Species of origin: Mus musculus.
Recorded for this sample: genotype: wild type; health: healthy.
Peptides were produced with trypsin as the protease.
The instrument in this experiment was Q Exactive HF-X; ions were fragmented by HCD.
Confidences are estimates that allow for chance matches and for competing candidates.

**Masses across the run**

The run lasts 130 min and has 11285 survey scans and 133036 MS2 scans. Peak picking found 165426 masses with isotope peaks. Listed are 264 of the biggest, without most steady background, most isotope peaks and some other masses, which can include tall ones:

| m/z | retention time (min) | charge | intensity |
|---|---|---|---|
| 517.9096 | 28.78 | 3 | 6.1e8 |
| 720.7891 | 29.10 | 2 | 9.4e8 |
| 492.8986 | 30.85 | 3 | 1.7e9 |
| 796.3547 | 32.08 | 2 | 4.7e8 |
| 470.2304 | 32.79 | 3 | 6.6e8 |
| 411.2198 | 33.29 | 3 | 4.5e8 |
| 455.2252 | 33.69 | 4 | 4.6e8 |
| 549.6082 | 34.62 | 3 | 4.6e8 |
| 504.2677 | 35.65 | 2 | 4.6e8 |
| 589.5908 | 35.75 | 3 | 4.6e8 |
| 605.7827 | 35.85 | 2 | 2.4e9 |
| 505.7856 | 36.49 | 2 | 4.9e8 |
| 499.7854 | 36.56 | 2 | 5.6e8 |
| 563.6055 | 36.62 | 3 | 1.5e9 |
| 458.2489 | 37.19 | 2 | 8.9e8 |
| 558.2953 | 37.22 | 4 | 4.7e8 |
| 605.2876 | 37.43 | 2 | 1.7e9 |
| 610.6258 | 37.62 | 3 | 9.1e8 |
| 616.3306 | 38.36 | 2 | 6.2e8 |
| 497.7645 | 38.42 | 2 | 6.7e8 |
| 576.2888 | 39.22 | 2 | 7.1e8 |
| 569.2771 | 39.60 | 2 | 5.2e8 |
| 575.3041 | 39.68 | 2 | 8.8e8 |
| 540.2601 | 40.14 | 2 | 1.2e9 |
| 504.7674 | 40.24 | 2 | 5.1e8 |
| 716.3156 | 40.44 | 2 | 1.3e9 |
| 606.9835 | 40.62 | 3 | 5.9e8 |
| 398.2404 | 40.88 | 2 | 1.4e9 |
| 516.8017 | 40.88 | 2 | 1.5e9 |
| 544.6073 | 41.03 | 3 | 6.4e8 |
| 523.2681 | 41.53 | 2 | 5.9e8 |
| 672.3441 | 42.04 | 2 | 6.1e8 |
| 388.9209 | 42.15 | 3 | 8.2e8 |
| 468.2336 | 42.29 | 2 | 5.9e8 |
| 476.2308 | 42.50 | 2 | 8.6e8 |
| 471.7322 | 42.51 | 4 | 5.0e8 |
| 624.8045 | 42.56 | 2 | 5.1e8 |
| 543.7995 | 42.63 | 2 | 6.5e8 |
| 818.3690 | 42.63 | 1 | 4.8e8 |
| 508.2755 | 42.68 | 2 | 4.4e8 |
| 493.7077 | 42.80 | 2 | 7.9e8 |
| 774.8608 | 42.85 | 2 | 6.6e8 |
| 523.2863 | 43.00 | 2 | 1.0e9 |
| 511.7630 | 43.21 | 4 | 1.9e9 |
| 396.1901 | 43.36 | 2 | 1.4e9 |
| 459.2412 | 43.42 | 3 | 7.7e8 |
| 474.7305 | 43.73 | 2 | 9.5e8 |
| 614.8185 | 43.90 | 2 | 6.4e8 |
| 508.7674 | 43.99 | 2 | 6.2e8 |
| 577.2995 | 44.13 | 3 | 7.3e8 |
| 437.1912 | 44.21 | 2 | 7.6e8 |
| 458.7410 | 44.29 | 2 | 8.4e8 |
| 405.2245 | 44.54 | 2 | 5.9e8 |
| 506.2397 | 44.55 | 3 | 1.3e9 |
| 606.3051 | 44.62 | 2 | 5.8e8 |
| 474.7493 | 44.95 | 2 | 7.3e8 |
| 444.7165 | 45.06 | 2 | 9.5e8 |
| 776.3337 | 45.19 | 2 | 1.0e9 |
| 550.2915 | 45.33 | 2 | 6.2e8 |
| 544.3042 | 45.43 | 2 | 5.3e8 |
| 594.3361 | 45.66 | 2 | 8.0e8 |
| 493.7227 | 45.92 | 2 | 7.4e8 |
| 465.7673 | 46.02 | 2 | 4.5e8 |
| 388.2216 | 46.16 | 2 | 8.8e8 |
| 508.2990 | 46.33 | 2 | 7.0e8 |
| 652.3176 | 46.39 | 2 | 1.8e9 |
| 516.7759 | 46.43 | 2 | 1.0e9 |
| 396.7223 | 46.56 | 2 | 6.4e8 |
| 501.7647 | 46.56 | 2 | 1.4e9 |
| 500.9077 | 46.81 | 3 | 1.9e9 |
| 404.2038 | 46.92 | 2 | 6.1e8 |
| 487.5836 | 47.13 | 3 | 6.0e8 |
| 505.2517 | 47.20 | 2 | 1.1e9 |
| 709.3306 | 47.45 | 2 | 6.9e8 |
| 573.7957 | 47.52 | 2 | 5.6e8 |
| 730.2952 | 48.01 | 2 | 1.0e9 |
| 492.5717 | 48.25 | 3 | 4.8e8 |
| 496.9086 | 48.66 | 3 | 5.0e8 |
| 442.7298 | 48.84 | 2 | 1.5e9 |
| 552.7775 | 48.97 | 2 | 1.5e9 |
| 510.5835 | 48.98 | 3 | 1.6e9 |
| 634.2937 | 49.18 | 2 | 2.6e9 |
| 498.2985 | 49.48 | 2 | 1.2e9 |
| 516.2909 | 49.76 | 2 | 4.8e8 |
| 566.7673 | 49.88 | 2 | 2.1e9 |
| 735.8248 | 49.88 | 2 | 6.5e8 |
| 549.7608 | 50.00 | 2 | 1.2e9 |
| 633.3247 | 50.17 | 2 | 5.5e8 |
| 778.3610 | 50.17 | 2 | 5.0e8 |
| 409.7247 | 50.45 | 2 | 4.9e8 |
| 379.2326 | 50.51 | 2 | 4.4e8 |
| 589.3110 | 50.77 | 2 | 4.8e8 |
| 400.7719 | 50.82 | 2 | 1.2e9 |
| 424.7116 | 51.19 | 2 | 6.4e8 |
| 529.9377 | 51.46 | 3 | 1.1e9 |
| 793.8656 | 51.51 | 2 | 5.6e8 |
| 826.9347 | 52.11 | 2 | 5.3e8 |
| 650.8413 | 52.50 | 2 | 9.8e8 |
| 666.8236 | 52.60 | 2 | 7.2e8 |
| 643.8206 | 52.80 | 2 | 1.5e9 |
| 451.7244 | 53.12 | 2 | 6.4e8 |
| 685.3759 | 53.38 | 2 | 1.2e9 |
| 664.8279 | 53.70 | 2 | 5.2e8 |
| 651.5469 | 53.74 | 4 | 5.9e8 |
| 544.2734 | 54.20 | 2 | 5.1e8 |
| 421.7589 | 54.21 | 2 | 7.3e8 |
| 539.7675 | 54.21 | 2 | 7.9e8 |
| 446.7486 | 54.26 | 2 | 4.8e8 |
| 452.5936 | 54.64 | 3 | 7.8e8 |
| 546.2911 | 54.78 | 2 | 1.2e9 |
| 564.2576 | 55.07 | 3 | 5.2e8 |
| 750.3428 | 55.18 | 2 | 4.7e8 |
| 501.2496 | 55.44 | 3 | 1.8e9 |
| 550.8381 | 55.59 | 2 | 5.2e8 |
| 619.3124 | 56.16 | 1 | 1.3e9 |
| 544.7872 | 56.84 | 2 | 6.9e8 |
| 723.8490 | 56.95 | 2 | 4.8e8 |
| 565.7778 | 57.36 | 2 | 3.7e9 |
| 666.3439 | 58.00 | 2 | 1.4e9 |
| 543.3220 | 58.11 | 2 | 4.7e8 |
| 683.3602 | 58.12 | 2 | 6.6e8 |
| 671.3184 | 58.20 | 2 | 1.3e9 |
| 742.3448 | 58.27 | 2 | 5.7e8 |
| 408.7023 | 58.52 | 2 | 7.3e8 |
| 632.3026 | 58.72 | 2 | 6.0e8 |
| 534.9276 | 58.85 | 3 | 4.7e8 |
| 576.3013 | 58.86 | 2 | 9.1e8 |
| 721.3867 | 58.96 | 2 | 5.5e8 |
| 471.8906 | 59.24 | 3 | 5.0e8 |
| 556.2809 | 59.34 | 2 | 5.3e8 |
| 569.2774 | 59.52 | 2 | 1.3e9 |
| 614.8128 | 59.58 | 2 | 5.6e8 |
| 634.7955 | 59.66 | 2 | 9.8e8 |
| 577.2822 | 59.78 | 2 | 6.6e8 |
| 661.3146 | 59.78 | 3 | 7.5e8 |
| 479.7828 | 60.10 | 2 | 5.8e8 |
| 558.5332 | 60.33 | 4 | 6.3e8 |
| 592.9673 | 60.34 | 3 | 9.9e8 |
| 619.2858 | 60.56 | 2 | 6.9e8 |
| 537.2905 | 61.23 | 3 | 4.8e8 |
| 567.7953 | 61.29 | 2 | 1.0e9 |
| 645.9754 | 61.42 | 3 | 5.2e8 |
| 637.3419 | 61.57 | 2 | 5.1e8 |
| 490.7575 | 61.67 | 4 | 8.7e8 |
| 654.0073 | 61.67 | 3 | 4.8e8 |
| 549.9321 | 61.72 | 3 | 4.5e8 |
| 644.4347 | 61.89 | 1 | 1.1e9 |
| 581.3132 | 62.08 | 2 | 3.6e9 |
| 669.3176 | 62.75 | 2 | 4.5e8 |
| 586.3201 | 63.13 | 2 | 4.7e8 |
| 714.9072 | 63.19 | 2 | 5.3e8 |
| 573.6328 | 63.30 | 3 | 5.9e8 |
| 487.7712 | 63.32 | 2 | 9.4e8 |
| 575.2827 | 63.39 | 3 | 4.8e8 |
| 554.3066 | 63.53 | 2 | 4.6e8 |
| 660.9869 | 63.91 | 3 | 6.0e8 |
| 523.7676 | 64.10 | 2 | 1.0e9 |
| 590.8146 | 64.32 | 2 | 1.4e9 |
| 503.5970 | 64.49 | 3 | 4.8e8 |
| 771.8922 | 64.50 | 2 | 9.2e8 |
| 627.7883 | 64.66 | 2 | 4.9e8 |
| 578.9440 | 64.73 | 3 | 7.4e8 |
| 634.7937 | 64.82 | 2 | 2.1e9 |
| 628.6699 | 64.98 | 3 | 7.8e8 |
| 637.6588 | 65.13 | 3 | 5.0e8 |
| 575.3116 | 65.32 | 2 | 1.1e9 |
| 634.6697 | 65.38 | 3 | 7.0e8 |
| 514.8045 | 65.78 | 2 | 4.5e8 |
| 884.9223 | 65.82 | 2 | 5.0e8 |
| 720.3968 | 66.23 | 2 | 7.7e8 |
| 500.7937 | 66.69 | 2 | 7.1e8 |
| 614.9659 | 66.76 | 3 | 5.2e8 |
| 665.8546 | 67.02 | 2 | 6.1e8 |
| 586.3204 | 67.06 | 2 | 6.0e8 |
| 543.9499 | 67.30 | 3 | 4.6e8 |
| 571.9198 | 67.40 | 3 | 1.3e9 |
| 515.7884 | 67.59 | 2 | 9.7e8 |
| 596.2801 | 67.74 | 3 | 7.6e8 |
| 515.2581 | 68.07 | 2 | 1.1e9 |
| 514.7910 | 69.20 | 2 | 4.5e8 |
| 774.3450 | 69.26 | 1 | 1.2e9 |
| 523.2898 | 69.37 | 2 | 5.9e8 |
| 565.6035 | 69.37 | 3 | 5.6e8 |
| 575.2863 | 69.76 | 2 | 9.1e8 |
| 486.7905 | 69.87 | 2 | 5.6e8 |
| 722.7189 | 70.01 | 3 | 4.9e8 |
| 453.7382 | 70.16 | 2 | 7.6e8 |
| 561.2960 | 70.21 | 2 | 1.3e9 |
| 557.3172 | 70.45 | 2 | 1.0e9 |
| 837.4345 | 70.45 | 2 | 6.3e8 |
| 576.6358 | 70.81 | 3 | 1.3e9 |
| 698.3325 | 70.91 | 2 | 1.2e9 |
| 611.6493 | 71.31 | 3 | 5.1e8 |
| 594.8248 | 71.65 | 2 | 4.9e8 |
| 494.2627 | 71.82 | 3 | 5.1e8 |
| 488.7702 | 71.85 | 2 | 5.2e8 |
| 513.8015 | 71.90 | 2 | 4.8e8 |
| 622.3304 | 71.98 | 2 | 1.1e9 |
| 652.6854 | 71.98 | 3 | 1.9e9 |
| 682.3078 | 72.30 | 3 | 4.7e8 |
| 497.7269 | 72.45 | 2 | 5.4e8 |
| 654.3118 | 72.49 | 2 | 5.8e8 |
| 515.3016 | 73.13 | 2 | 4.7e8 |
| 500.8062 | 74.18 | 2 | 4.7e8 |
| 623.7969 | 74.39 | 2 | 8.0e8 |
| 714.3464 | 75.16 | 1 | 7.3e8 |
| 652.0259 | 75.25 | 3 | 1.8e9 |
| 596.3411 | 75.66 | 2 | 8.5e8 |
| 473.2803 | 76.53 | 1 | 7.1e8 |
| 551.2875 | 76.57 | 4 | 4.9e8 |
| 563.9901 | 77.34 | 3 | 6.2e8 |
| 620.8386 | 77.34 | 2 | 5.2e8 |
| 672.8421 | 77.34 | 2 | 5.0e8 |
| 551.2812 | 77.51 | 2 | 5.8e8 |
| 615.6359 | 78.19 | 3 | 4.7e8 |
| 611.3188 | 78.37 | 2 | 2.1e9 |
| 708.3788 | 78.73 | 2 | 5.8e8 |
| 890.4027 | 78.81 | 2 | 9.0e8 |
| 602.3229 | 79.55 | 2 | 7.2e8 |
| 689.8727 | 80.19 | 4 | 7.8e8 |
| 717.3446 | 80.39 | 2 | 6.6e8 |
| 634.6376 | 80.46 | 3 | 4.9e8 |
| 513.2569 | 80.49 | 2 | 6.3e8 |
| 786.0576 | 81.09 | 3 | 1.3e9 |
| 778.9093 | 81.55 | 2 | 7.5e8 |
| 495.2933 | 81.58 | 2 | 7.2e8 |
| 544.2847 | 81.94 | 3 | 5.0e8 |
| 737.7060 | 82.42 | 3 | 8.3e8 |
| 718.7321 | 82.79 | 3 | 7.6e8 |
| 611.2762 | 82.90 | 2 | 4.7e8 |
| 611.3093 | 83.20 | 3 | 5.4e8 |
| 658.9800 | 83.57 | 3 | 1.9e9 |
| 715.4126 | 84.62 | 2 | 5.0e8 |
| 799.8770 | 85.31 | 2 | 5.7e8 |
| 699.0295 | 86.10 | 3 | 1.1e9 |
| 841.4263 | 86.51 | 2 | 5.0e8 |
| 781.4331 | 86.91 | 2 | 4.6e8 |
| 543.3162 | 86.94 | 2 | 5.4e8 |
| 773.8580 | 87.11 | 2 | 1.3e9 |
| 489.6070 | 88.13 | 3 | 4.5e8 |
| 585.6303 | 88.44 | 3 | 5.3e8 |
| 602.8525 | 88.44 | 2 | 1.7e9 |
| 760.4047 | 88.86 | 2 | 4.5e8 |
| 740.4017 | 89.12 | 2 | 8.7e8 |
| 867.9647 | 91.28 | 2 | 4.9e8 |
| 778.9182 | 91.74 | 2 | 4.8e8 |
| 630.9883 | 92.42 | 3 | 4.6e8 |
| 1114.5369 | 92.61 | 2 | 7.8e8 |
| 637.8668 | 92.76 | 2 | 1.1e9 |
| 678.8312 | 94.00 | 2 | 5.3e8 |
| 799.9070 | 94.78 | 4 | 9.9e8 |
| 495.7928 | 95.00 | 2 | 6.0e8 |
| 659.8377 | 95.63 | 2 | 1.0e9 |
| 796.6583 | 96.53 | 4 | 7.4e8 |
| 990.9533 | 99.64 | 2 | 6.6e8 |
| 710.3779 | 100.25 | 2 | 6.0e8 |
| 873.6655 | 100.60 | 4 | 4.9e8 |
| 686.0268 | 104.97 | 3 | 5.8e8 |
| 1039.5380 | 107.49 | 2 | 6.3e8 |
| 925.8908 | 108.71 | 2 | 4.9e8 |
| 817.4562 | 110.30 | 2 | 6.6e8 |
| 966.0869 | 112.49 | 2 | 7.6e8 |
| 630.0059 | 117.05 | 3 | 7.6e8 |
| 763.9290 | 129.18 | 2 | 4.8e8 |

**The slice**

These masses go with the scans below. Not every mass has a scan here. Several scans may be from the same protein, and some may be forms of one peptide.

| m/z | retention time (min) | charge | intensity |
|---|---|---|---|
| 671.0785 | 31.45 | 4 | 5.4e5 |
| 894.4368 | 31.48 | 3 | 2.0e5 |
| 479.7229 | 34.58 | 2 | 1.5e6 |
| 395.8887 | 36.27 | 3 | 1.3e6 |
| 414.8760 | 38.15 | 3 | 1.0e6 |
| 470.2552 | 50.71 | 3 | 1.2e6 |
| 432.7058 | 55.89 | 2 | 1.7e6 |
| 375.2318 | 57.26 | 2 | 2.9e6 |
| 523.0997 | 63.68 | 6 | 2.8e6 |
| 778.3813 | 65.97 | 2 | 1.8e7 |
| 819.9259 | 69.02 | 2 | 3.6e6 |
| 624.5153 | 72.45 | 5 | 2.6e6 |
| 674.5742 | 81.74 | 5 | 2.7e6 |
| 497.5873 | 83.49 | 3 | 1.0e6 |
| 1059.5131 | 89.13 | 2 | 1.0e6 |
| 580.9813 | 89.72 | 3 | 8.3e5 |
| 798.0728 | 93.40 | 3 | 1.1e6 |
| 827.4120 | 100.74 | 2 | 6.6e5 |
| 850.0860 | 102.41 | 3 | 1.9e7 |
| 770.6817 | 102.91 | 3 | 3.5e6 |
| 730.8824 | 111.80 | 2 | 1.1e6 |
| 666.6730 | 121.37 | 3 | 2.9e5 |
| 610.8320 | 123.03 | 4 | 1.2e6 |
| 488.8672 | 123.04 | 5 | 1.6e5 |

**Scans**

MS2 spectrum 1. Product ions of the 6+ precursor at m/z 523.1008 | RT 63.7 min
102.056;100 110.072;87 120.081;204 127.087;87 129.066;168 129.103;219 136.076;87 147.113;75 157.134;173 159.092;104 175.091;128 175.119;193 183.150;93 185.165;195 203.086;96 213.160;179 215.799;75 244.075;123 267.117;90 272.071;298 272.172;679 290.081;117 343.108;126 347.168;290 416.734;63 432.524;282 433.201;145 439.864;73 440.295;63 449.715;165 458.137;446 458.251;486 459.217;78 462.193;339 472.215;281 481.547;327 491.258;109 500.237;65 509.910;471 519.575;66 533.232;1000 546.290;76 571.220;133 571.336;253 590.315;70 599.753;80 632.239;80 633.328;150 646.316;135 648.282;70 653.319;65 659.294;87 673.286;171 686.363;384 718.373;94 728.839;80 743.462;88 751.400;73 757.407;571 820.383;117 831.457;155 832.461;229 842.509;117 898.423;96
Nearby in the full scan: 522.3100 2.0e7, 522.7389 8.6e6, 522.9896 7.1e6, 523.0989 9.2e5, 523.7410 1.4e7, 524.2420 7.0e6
Assigned peaks:
  147.11 y1
  898.42 y8
  449.72 y8++
  500.24 y9++
  728.84 y13++
  129.10 y1-H2O
  653.32 b12-H2O++
  157.13 a2
  102.06 imm E
  110.07 imm H
  136.08 imm Y
Proposed peptides:
#1 ALSDHHVYLEGTLLKPNM[+15.9949]VTPGHAC[+57.0215]TQK (about even)
From: Fructose-bisphosphate aldolase A (Aldoa, P05064), if the peptide is right

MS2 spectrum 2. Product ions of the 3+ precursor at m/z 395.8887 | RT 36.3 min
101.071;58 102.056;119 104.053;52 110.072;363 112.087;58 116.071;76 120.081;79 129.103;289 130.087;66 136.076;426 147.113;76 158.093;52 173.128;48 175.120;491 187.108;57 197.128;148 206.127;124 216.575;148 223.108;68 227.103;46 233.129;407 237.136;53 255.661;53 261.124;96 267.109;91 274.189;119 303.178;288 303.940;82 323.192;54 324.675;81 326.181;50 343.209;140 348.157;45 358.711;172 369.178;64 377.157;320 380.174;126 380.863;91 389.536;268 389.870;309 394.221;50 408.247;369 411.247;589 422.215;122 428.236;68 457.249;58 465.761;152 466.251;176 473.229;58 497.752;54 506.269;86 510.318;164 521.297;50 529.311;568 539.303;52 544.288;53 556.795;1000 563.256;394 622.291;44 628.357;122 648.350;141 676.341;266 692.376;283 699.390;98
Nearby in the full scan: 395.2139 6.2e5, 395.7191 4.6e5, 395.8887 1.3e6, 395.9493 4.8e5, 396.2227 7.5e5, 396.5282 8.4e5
Assigned peaks:
  175.12 y1
  274.19 y2
  411.25 y3
  206.13 y3++
  510.32 y4
  255.66 y4++
  563.26 b4
  676.34 b5
  506.27 b8++
  158.09 y1-NH3
  394.22 y3-NH3
  497.75 b8-NH3++
  648.35 a5
  102.06 imm E
  110.07 imm H
  112.09 imm R-NH3
  136.08 imm Y
Proposed peptides:
#1 YRENIVHVR (almost certain)
From: Rab GTPase-binding effector protein 1 (Rabep1, O35551)

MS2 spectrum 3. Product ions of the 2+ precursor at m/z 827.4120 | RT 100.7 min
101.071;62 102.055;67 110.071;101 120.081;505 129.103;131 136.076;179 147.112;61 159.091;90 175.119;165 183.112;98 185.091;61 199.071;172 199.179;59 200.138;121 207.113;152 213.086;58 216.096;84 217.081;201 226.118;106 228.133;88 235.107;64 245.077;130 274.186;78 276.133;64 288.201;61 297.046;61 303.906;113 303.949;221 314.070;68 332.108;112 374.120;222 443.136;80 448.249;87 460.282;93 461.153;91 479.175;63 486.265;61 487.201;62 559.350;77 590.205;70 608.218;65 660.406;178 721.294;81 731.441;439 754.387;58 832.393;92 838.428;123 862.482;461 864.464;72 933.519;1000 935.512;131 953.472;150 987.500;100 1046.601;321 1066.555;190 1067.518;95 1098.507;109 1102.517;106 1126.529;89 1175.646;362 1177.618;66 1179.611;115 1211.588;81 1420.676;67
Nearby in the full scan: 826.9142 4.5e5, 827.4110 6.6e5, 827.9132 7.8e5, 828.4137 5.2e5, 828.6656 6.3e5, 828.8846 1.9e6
Assigned peaks:
  175.12 y1
  288.20 y2
  460.28 y4
  559.35 y5
  660.41 y6
  731.44 y7
  862.48 y8
  933.52 y9
  1046.60 y10
  1175.65 y11
  235.11 b2
  479.18 b4
  608.22 b5
  721.29 b6
  590.21 b5-H2O
  207.11 a2
  217.08 internal N[+0.9840]E-CO
  245.08 internal N[+0.9840]E
  332.11 internal SN[+0.9840]E
  374.12 internal N[+0.9840]EE
  461.15 internal SN[+0.9840]EE
  487.20 internal N[+0.9840]EEI
  102.06 imm E
  120.08 imm F
Proposed peptides:
#1 FSN[+0.9840]EEIAMATVTALR (highly likely)
From: Fructose-bisphosphate aldolase A (Aldoa, P05064)

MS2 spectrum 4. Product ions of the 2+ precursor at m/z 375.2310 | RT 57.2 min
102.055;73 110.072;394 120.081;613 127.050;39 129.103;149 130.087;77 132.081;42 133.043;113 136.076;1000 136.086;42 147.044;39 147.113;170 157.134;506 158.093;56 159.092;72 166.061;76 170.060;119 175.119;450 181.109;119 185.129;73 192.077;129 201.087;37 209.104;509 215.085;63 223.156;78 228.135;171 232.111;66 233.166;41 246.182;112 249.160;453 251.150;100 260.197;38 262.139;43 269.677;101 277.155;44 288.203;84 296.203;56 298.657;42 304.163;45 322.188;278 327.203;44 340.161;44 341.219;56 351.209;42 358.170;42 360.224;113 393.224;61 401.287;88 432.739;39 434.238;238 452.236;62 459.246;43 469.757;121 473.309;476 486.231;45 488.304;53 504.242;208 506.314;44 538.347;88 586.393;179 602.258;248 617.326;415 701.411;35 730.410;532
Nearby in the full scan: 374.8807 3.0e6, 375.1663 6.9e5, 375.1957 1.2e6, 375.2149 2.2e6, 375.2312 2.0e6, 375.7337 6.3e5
Assigned peaks:
  147.11 y1
  260.20 y2
  129.10 y1-H2O
  130.09 y1-NH3
  120.08 imm F
Proposed peptides:
#1 ATAVFIK (more likely than not)
From: Vasoactive intestinal polypeptide receptor 1 (Vipr1, P97751), if the peptide is right
Probable second peptide in the scan: ALAHLLEAER [z=3] - y1 175.12, b2 185.13, y2 304.16, b4 393.22, y4 504.24, y5 617.33, y6 730.41

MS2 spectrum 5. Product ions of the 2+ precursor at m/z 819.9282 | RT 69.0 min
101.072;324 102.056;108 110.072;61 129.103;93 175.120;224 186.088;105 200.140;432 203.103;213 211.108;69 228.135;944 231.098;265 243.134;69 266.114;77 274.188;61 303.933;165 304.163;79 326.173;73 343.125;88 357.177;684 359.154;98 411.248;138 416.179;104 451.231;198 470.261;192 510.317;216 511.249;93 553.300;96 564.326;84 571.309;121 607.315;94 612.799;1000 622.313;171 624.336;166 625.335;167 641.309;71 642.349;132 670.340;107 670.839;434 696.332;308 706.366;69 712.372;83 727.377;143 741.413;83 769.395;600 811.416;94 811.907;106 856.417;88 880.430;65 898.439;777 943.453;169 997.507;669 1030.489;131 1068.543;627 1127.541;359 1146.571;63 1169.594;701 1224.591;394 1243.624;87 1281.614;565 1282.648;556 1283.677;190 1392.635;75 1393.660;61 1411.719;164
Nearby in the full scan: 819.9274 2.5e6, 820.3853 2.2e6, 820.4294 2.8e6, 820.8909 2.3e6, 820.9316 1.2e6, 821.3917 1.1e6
Assigned peaks:
  175.12 y1
  274.19 y2
  411.25 y3
  510.32 y4
  712.37 y6
  769.40 y7
  898.44 y8
  997.51 y9
  1068.54 y10
  1169.59 y11
  1411.72 y13
  706.37 y13++
  228.14 b2
  357.18 b3
  470.26 b4
  571.31 b5
  642.35 b6
  741.41 b7
  880.43 y8-H2O
  211.11 b2-NH3
  553.30 b5-H2O
  624.34 b6-H2O
  200.14 a2
  811.42 precursor-NH3++
  243.13 internal LE
  102.06 imm E
  110.07 imm H
Proposed peptides:
#1 NLELTAVEGSDVHVR (almost certain)
From: Enoyl-[acyl-carrier-protein] reductase, mitochondrial (Mecr, Q9DCS3)
Probable second peptide in the scan: TEQGPPSSEYIFER [z=2] - b2 231.10, y2 304.16, b3 359.15, b4 416.18, y3 451.23, y5 727.38, y6 856.42, y7 943.45, y8 1030.49, y9 1127.54, y10 1224.59, y11 1281.61

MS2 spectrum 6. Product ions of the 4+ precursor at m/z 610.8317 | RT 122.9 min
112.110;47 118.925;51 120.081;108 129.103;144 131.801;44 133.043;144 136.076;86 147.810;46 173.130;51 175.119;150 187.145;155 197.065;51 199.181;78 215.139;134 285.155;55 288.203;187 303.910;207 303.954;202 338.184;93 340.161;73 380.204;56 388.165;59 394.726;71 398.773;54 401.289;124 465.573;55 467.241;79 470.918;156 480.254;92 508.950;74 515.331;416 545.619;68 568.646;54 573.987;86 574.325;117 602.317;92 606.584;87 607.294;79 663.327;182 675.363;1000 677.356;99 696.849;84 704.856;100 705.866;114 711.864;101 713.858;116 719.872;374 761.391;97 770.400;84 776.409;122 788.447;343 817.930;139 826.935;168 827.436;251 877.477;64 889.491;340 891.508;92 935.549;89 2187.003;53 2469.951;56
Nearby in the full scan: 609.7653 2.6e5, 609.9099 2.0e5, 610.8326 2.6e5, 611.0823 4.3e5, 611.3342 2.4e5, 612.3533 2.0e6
Assigned peaks:
  175.12 y1
  288.20 y2
  401.29 y3
  515.33 y4
  675.36 y5
  338.18 y5++
  788.45 y6
  394.73 y6++
  889.49 y7
  380.20 b3
  467.24 b4
  340.16 b6++
  663.33 b11++
  719.87 b12++
  480.25 b12+++
  776.41 b13++
  826.94 b14++
  817.93 b14-H2O++
  187.15 internal LT-CO
  215.14 internal LT
  388.17 internal LC[+57.0215]N
  120.08 imm F
  133.04 imm C(cam)
  827.44 b14++ isotope
Proposed peptides:
#1 KNHSPDEFKELILTLC[+57.0215]NLIR (almost certain)
From: Enoyl-[acyl-carrier-protein] reductase, mitochondrial (Mecr, Q9DCS3)

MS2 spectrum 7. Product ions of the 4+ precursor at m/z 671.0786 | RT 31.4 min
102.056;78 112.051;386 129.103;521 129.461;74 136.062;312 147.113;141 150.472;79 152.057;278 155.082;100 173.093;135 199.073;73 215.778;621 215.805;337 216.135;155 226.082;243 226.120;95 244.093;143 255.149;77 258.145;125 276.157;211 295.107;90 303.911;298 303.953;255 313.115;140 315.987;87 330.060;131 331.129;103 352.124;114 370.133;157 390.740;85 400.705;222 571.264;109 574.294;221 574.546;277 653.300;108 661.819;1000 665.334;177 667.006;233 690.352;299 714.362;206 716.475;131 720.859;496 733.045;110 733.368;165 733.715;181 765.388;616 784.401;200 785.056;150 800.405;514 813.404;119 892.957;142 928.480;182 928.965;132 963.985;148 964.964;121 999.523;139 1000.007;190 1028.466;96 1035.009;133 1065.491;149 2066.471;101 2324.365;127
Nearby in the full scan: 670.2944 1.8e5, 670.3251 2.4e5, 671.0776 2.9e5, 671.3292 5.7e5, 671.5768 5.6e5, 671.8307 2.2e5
Assigned peaks:
  800.41 y8
  400.71 y8++
  928.48 y9
  720.86 y15++
  892.96 y18++
  963.99 y20++
  999.52 y21++
  1035.01 y22++
  690.35 y22+++
  733.05 y24+++
  765.39 y25+++
  784.40 y26+++
  813.40 y27+++
  244.09 b2
  331.13 b3
  226.08 b2-H2O
  313.12 b3-H2O
  370.13 b4-H2O
  102.06 a1
  226.12 internal PGA
Proposed peptides:
#1 ENSGPGAAAAAESKPAAGESKPTGGQQGR (highly likely)
From: RNA polymerase II-associated protein 3 (Rpap3, Q9D706)

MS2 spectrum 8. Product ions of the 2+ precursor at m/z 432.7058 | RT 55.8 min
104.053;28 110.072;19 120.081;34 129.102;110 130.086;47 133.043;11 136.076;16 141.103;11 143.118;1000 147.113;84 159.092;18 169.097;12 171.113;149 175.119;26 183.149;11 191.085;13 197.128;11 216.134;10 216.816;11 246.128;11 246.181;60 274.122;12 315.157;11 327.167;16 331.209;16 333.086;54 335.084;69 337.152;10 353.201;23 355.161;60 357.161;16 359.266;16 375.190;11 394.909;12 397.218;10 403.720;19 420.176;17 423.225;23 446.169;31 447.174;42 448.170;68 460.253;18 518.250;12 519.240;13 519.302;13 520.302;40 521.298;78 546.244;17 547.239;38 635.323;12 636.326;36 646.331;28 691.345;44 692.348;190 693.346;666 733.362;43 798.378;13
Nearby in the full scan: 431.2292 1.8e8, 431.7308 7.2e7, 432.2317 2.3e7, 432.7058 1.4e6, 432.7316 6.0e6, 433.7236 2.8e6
Assigned peaks:
  175.12 y1
  331.21 y3
  460.25 y4
  646.33 y5
  733.36 y6
  315.16 y5-NH3++
  191.09 a2
  104.05 imm M
  159.09 imm W
Proposed peptides:
#1 MSWEGVR (highly likely)
From: Histidine--tRNA ligase, mitochondrial (Hars2, Q99KK9)

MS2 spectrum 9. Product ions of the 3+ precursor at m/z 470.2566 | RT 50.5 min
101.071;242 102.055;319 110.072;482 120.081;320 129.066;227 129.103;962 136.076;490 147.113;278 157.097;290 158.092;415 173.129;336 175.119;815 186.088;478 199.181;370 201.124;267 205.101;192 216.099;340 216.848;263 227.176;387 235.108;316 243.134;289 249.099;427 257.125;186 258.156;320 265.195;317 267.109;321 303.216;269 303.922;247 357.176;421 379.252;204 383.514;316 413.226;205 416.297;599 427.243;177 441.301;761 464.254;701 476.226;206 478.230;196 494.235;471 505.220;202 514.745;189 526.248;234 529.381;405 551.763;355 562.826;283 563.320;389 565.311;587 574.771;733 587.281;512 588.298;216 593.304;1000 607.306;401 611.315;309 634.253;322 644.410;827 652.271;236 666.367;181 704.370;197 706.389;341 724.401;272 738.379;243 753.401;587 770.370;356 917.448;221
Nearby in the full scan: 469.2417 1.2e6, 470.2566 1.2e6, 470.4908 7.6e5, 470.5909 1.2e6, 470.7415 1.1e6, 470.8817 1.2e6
Assigned peaks:
  175.12 y1
  303.22 y2
  416.30 y3
  529.38 y4
  265.20 y4++
  644.41 y5
  379.25 y6++
  427.24 y10+++
  267.11 b2
  652.27 b5
  158.09 y1-NH3
  562.83 y9-H2O++
  563.32 y9-NH3++
  249.10 b2-H2O
  505.22 b4-H2O
  634.25 b5-H2O
  102.06 a1
  464.25 precursor-H2O+++
  101.07 imm Q
  110.07 imm H
Proposed peptides:
#1 EHQQELDILKR (almost certain)
From: Golgin subfamily A member 4 (Golga4, Q91VW5)

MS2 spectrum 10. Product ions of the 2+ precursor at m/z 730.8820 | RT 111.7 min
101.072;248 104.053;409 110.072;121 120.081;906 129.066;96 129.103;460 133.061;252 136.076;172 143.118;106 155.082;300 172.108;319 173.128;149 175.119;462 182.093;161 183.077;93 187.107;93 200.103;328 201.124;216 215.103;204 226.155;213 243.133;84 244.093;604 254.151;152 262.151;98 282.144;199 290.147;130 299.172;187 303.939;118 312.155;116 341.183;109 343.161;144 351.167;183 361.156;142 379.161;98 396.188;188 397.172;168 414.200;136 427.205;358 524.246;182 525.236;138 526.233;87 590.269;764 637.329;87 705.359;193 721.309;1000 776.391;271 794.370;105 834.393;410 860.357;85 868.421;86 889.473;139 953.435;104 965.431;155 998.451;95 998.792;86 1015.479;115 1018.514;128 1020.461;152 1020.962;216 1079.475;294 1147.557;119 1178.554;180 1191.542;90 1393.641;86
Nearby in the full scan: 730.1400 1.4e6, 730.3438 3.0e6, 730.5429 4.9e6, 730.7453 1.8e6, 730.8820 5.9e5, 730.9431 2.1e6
Assigned peaks:
  175.12 y1
  262.15 y2
  705.36 y6
  776.39 y7
  889.47 y8
  1018.51 y9
  1147.56 y10
  201.12 b2
  173.13 a2
  101.07 imm Q
Proposed peptides:
#1 SLLEELASQLDSR (highly likely)
From: Golgin subfamily A member 4 (Golga4, Q91VW5)
Probable second peptide in the scan: QAVDQISSGFFSPKDPDC[+57.0215]FKDVVNMLMYHDR [z=5] - b2 200.10, y2 290.15, b3 299.17, b4 414.20, y3 427.21, y4 590.27, y5 721.31, y6 834.39, y7 965.43, y8 1079.48

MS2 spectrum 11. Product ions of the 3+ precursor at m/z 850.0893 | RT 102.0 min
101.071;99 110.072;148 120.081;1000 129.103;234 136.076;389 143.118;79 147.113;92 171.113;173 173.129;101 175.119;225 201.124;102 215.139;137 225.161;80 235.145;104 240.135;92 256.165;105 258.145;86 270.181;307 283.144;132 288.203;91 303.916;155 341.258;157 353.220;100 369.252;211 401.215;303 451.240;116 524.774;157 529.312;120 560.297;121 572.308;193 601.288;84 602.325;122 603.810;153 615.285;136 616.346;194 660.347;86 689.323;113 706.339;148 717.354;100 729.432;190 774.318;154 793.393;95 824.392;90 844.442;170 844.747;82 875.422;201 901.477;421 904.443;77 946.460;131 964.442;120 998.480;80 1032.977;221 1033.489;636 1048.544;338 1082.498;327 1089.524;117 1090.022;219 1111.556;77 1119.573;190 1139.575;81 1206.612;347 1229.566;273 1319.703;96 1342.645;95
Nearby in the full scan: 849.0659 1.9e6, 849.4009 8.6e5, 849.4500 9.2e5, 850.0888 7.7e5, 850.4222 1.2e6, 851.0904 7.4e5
Assigned peaks:
  175.12 y1
  401.22 y3
  529.31 y4
  616.35 y5
  729.43 y6
  844.44 y7
  901.48 y8
  451.24 y8++
  1048.54 y9
  524.77 y9++
  1119.57 y10
  560.30 y10++
  1206.61 y11
  603.81 y11++
  1319.70 y12
  660.35 y12++
  964.44 y17++
  1032.98 y18++
  1089.52 y19++
  171.11 b2
  258.15 b3
  1082.50 b10
  1229.57 b11
  615.29 b11++
  1342.65 b12
  824.39 b15++
  240.14 b3-H2O
  353.22 b4-H2O
  706.34 b13-H2O++
  143.12 a2
  173.13 internal SI-CO
  201.12 internal SI
  110.07 imm H
  120.08 imm F
  1090.02 y19++ isotope
Proposed peptides:
#1 VASILHDDC[+57.0215]AFLSAFGDLSKPER (almost certain)
From: Endoplasmic reticulum resident protein 44 (Erp44, Q9D1Q6)

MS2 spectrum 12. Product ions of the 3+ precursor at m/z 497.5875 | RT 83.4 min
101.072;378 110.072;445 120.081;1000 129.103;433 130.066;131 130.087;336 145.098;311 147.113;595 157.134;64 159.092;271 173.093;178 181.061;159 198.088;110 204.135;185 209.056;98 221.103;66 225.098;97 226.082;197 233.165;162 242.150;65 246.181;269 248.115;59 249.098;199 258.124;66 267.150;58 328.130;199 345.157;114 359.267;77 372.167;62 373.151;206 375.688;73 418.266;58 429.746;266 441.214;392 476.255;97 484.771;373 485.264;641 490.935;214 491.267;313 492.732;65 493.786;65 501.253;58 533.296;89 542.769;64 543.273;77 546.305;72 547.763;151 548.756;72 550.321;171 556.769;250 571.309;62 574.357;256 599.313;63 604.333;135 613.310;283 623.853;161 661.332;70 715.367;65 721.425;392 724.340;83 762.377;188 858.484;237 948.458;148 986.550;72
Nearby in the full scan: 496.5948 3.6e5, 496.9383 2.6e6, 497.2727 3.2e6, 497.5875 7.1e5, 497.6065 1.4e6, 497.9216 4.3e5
Assigned peaks:
  147.11 y1
  246.18 y2
  546.31 y4
  661.33 y5
  762.38 y6
  948.46 y7
  173.09 b2
  129.10 y1-H2O
  130.09 y1-NH3
  145.10 a2
  110.07 imm H
  159.09 imm W
Proposed peptides:
#1 TAIAWWTDYHVK (almost certain)
From: Cell cycle control protein 50B (Tmem30b, Q8BHG3)
Probable second peptide in the scan: QNFIQHFSQIVK [z=3] - y3 359.27, y5 574.36, y6 721.43, y7 858.48, y8 986.55

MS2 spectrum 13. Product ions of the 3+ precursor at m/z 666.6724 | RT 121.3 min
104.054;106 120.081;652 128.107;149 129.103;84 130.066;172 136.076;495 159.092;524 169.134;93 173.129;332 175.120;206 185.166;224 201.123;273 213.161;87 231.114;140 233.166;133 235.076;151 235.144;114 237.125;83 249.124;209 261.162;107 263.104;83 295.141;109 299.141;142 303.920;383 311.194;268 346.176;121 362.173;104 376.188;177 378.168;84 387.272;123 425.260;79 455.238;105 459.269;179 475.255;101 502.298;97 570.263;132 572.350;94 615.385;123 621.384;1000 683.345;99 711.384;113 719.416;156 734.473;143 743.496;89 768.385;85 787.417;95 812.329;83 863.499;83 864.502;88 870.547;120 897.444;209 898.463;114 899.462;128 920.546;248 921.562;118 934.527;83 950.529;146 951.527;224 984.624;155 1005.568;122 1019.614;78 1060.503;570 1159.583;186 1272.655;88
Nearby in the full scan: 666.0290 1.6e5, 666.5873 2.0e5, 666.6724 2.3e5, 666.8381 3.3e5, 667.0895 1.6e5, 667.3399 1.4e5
Assigned peaks: none
Proposed peptides: unassigned

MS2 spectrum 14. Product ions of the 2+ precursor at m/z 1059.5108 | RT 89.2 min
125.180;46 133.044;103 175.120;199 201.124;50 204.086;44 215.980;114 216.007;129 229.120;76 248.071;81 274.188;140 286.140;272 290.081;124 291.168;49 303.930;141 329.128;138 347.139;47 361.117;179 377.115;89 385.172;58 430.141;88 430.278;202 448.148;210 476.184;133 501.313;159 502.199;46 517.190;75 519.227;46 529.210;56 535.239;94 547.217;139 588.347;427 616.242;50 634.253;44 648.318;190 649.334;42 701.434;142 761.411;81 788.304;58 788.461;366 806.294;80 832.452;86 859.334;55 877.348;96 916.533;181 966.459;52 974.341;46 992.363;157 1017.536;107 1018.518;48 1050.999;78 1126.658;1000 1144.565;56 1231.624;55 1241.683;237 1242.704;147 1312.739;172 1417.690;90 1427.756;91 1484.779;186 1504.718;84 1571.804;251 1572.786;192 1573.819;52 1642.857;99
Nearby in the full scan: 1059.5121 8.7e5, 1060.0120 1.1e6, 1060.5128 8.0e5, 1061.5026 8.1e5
Assigned peaks:
  175.12 y1
  274.19 y2
  430.28 y4
  501.31 y5
  588.35 y6
  701.43 y7
  788.46 y8
  916.53 y9
  1126.66 y11
  1241.68 y12
  1312.74 y13
  1427.76 y14
  1484.78 y15
  1571.80 y16
  1642.86 y17
  966.46 y19++
  347.14 b3
  476.18 b4
  547.22 b5
  634.25 b6
  806.29 b8
  877.35 b9
  992.36 b10
  329.13 b3-H2O
  529.21 b5-H2O
  616.24 b6-H2O
  788.30 b8-H2O
  859.33 b9-H2O
  974.34 b10-H2O
  519.23 a5
  1051.00 precursor-NH3++
  201.12 internal SL
  248.07 internal SC[+57.0215]
  290.08 internal C[+57.0215]E
  361.12 internal C[+57.0215]EA
  377.12 internal SC[+57.0215]E
  448.15 internal SC[+57.0215]EA
  133.04 imm C(cam)
Proposed peptides:
#1 VSC[+57.0215]EASGDADPLQSLSAGVVR (almost certain)
From: EKC/KEOPS complex subunit GON7 (Gon7, P0C8B4)

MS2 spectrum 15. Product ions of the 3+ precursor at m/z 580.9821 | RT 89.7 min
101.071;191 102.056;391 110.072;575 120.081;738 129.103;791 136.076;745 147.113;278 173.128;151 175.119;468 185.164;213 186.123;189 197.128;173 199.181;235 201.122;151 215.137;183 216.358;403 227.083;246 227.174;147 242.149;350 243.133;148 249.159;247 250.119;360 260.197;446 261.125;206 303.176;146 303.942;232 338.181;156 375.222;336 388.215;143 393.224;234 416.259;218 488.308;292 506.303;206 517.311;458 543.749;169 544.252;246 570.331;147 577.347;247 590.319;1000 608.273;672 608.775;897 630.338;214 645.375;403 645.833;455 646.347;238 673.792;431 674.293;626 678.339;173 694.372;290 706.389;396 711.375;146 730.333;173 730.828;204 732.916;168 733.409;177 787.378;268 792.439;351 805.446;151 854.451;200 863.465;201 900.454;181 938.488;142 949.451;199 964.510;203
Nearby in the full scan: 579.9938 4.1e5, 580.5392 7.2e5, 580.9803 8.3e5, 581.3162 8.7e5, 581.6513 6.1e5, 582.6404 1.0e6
Assigned peaks:
  175.12 y1
  303.18 y2
  416.26 y3
  517.31 y4
  645.38 y5
  792.44 y6
  863.47 y7
  964.51 y8
  186.12 b2
  678.34 b6
  388.22 y6-NH3++
  711.38 b13-NH3++
  101.07 imm Q
  102.06 imm E
  120.08 imm F
  136.08 imm Y
Proposed peptides:
#1 GKYSELVTAFQTLQR (almost certain)
From: Golgin subfamily A member 4 (Golga4, Q91VW5)

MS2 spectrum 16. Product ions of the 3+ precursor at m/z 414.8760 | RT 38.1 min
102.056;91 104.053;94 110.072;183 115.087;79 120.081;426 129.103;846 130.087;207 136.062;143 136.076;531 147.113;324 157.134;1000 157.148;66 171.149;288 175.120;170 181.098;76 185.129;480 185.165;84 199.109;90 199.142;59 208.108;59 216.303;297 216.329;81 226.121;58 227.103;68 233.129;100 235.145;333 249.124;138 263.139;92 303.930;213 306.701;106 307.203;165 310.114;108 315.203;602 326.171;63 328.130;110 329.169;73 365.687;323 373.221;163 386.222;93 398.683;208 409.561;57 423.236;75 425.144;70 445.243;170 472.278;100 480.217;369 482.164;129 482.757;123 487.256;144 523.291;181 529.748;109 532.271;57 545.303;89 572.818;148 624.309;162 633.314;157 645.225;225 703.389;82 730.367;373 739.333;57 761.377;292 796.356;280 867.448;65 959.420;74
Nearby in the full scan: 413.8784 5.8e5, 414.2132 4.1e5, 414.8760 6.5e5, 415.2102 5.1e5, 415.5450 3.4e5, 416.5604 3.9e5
Assigned peaks:
  147.11 y1
  315.20 y3
  487.26 y5
  624.31 y6
  739.33 y7
  796.36 y8
  398.68 y8++
  959.42 y9
  480.22 y9++
  529.75 y10++
  185.13 b2
  129.10 y1-H2O
  130.09 y1-NH3
  157.13 a2
  310.11 internal GN[+0.9840]H
  425.14 internal N[+0.9840]HGD
  110.07 imm H
  136.08 imm Y
Proposed peptides:
#1 ALVYGN[+0.9840]HGDPAK (almost certain)
From: Enoyl-[acyl-carrier-protein] reductase, mitochondrial (Mecr, Q9DCS3)

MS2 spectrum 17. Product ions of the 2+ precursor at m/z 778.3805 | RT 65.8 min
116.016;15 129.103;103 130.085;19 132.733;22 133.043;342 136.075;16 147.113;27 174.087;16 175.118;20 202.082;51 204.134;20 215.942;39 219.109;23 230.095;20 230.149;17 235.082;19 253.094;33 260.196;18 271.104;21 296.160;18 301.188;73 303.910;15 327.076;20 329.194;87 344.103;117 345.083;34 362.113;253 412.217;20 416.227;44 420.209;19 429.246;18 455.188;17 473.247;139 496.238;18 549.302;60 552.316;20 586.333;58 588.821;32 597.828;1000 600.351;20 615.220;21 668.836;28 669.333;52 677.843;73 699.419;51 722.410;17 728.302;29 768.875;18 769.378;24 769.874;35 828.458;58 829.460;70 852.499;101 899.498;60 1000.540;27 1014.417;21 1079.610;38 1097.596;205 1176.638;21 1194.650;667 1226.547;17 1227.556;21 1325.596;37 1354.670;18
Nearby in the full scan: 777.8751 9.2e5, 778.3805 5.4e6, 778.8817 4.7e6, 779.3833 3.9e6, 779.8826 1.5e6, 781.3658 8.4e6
Assigned peaks:
  175.12 y1
  329.19 y3
  416.23 y4
  473.25 y5
  586.33 y6
  699.42 y7
  828.46 y8
  899.50 y9
  1000.54 y10
  1097.60 y11
  549.30 y11++
  1194.65 y12
  597.83 y12++
  1354.67 y13
  677.84 y13++
  202.08 b2
  362.11 b3
  728.30 b7
  1176.64 y12-H2O
  588.82 y12-H2O++
  668.84 y13-H2O++
  669.33 y13-NH3++
  344.10 b3-H2O
  345.08 b3-NH3
  174.09 a2
  769.38 precursor-H2O++
  769.87 precursor-NH3++
  296.16 internal PPT
  496.24 internal PPTAE
  133.04 imm C(cam)
Proposed peptides:
#1 NSC[+57.0215]PPTAELLGSPGR (almost certain)
From: Glutathione peroxidase 3 (Gpx3, P46412)

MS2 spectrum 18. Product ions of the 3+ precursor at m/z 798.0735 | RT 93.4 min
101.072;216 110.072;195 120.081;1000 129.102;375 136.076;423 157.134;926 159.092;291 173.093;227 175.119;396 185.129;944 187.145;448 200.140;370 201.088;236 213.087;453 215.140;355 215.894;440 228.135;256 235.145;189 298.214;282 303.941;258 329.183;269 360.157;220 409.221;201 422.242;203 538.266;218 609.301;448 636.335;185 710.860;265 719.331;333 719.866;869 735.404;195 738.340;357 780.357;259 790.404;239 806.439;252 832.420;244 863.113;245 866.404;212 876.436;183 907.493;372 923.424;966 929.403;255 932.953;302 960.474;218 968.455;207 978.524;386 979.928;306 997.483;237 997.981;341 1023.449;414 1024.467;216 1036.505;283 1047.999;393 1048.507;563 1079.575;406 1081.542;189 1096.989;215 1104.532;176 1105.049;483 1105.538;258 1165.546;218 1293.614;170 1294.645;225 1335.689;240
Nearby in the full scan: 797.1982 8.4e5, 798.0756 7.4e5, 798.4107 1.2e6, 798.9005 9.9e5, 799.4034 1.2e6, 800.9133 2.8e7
Assigned peaks:
  175.12 y1
  409.22 y3
  538.27 y4
  609.30 y5
  738.34 y6
  866.40 y7
  923.42 y8
  1036.51 y9
  1165.55 y10
  1293.61 y11
  932.95 y16++
  997.48 y17++
  1048.00 y18++
  1104.53 y19++
  185.13 b2
  298.21 b3
  735.40 b13++
  157.13 a2
  101.07 imm Q
  136.08 imm Y
  997.98 y17++ isotope
  1048.51 y18++ isotope
Proposed peptides:
#1 AILTESENKLQELGQEAEAYR (almost certain)
From: Golgin subfamily A member 4 (Golga4, Q91VW5)

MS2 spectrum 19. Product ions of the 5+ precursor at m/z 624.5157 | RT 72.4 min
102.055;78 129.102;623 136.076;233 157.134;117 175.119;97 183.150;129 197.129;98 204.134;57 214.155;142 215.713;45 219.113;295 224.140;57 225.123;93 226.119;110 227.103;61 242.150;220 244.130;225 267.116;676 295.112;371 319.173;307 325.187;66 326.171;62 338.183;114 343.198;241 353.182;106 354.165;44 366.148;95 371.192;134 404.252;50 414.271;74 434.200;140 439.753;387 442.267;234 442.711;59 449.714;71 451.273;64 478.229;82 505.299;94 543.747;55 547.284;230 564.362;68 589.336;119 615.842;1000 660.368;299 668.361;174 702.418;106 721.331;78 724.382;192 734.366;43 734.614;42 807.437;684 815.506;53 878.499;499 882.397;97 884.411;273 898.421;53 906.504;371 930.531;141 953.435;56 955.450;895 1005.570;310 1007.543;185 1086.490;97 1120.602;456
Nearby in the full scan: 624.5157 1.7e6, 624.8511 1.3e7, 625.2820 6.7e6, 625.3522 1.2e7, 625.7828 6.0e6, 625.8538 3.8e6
Assigned peaks: none
Proposed peptides: not identified

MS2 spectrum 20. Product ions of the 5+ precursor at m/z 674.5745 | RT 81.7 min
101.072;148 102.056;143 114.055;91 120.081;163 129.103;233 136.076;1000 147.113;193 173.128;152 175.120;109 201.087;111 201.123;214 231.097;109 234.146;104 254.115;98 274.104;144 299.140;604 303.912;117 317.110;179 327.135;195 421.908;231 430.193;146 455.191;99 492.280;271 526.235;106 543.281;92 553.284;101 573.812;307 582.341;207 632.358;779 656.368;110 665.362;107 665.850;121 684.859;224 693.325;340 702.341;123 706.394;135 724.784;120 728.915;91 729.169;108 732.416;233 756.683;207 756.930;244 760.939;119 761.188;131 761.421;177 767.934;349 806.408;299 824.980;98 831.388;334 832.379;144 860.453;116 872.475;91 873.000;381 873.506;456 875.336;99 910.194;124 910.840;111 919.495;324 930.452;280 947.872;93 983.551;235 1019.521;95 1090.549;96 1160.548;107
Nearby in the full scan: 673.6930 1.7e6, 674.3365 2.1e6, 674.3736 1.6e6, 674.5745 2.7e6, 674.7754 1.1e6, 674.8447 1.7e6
Assigned peaks:
  175.12 y1
  632.36 y11++
  421.91 y11+++
  732.42 y13++
  767.93 y14++
  873.00 y16++
  582.34 y16+++
  872.48 y23+++
  910.19 y24+++
  947.87 y25+++
  327.14 b2
  455.19 b3
  526.24 b4
  860.45 b14++
  299.14 a2
  101.07 imm Q
  102.06 imm E
  120.08 imm F
  136.08 imm Y
  873.51 y16++ isotope
Proposed peptides:
#1 YYQAILEENKEKLPLAISPVARPQGHVFR selected as M+2 (highly likely)
From: Tubulin--tyrosine ligase-like protein 12 (Ttll12, Q3UDE2)

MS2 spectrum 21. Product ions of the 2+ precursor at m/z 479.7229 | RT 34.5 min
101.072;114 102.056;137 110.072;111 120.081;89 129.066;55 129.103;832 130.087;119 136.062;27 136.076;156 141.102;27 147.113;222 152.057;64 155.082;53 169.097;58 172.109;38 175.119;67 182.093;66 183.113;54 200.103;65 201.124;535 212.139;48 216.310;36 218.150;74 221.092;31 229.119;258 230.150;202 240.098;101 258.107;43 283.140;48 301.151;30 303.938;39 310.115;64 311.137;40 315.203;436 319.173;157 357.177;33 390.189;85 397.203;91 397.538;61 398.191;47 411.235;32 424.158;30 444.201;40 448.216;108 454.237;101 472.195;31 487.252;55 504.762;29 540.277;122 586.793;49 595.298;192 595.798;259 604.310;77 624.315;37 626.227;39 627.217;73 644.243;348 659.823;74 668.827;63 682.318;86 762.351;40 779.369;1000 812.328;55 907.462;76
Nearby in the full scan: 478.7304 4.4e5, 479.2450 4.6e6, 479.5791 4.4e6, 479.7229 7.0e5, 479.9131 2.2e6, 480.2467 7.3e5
Against scan 16, the neutral mass is about 284.17 Da lighter. Recurring here: scan 16's y1, y3, y5 and y6.
Assigned peaks:
  147.11 y1
  218.15 y2
  315.20 y3
  487.25 y5
  624.32 y6
  398.19 y8++
  221.09 b2
  472.20 b4
  644.24 b6
  812.33 b8
  129.10 y1-H2O
  130.09 y1-NH3
  201.12 y2-NH3
  626.23 b6-H2O
  627.22 b6-NH3
  444.20 a4
  310.12 internal HGD
  424.16 internal NHGD
  110.07 imm H
  136.08 imm Y
Proposed peptides:
#1 YGNHGDPAK (almost certain)
From: Enoyl-[acyl-carrier-protein] reductase, mitochondrial (Mecr, Q9DCS3)

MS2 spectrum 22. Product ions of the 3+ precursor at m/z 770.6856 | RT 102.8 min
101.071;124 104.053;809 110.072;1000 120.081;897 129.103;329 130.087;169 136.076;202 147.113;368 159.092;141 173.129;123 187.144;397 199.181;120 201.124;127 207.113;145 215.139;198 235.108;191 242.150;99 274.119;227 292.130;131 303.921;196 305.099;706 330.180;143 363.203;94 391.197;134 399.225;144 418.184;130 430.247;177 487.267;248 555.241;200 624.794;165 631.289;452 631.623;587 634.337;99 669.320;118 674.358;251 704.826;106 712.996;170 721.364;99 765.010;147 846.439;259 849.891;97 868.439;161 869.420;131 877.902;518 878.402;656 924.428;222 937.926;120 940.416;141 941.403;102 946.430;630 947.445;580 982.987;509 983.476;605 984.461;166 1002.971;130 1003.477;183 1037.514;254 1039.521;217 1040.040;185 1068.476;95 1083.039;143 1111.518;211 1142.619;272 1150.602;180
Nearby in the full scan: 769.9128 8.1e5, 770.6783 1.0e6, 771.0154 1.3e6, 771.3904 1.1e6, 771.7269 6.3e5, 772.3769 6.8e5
Assigned peaks:
  147.11 y1
  430.25 y3
  487.27 y4
  634.34 y5
  721.36 y6
  868.44 y7
  983.48 y8
  1111.52 y9
  624.79 y10++
  877.90 y15++
  946.43 y16++
  631.29 y16+++
  1002.97 y17++
  1068.48 y18++
  129.10 y1-H2O
  130.09 y1-NH3
  207.11 y3-NH3++
  937.93 y16-NH3++
  765.01 precursor-NH3+++
  235.11 internal FS
  274.12 internal SFG-H2O
  292.13 internal SFG
  101.07 imm Q
  104.05 imm M
  110.07 imm H
  120.08 imm F
  159.09 imm W
  631.62 y16+++ isotope
  878.40 y15++ isotope
  1003.48 y17++ isotope
Proposed peptides:
#1 [+43.0058]-MMIHGFQSSHQDFSFGPWK (more likely than not)
From: TIP41-like protein (Tiprl, Q8BH58), if the peptide is right

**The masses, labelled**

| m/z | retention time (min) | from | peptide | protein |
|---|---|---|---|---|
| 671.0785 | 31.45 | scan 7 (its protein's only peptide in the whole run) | ENSGPGAAAAAESKPAAGESKPTGGQQGR | Rpap3 (rests on one peptide) |
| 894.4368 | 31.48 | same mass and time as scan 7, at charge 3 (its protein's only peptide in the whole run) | ENSGPGAAAAAESKPAAGESKPTGGQQGR | Rpap3 (rests on one peptide) |
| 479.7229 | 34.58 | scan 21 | YGNHGDPAK | Mecr |
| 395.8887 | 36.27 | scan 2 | YRENIVHVR | Rabep1 |
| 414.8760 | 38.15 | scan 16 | ALVYGN[+0.9840]HGDPAK | Mecr |
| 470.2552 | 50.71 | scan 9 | EHQQELDILKR | Golga4 |
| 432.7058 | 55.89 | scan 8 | MSWEGVR | Hars2 |
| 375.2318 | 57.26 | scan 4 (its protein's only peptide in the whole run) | ATAVFIK (uncertain) | Vipr1, if the peptide is right (rests on one peptide) |
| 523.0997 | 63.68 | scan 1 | ALSDHHVYLEGTLLKPNM[+15.9949]VTPGHAC[+57.0215]TQK (uncertain) | Aldoa, if the peptide is right |
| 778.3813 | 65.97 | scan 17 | NSC[+57.0215]PPTAELLGSPGR | Gpx3 |
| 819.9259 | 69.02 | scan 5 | NLELTAVEGSDVHVR | Mecr |
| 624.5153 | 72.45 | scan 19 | unassigned | - |
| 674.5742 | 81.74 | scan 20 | YYQAILEENKEKLPLAISPVARPQGHVFR selected as M+2 | Ttll12 |
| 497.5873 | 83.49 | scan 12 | TAIAWWTDYHVK | Tmem30b |
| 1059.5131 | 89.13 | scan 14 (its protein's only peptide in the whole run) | VSC[+57.0215]EASGDADPLQSLSAGVVR | Gon7 (rests on one peptide) |
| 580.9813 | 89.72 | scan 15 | GKYSELVTAFQTLQR | Golga4 |
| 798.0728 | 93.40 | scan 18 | AILTESENKLQELGQEAEAYR | Golga4 |
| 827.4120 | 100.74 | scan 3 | FSN[+0.9840]EEIAMATVTALR | Aldoa |
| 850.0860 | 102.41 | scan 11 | VASILHDDC[+57.0215]AFLSAFGDLSKPER | Erp44 |
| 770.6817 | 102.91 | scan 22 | [+43.0058]-MMIHGFQSSHQDFSFGPWK (uncertain) | Tiprl, if the peptide is right |
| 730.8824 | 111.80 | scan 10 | SLLEELASQLDSR | Golga4 |
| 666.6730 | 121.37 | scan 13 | unassigned | - |
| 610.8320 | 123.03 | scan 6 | KNHSPDEFKELILTLC[+57.0215]NLIR | Mecr |
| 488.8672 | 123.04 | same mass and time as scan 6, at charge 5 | KNHSPDEFKELILTLC[+57.0215]NLIR | Mecr |

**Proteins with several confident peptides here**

- Scans 5, 6, 16 and 21: 4 peptides of Enoyl-[acyl-carrier-protein] reductase, mitochondrial (Mecr, Q9DCS3). These scans cover residues 45-56, 62-76 and 317-336 of its 373 residues.
- Scans 9, 10, 15 and 18: 4 peptides of Golgin subfamily A member 4 (Golga4, Q91VW5). These scans cover residues 176-190, 566-586, 1223-1235 and 1970-1980 of its 2238 residues.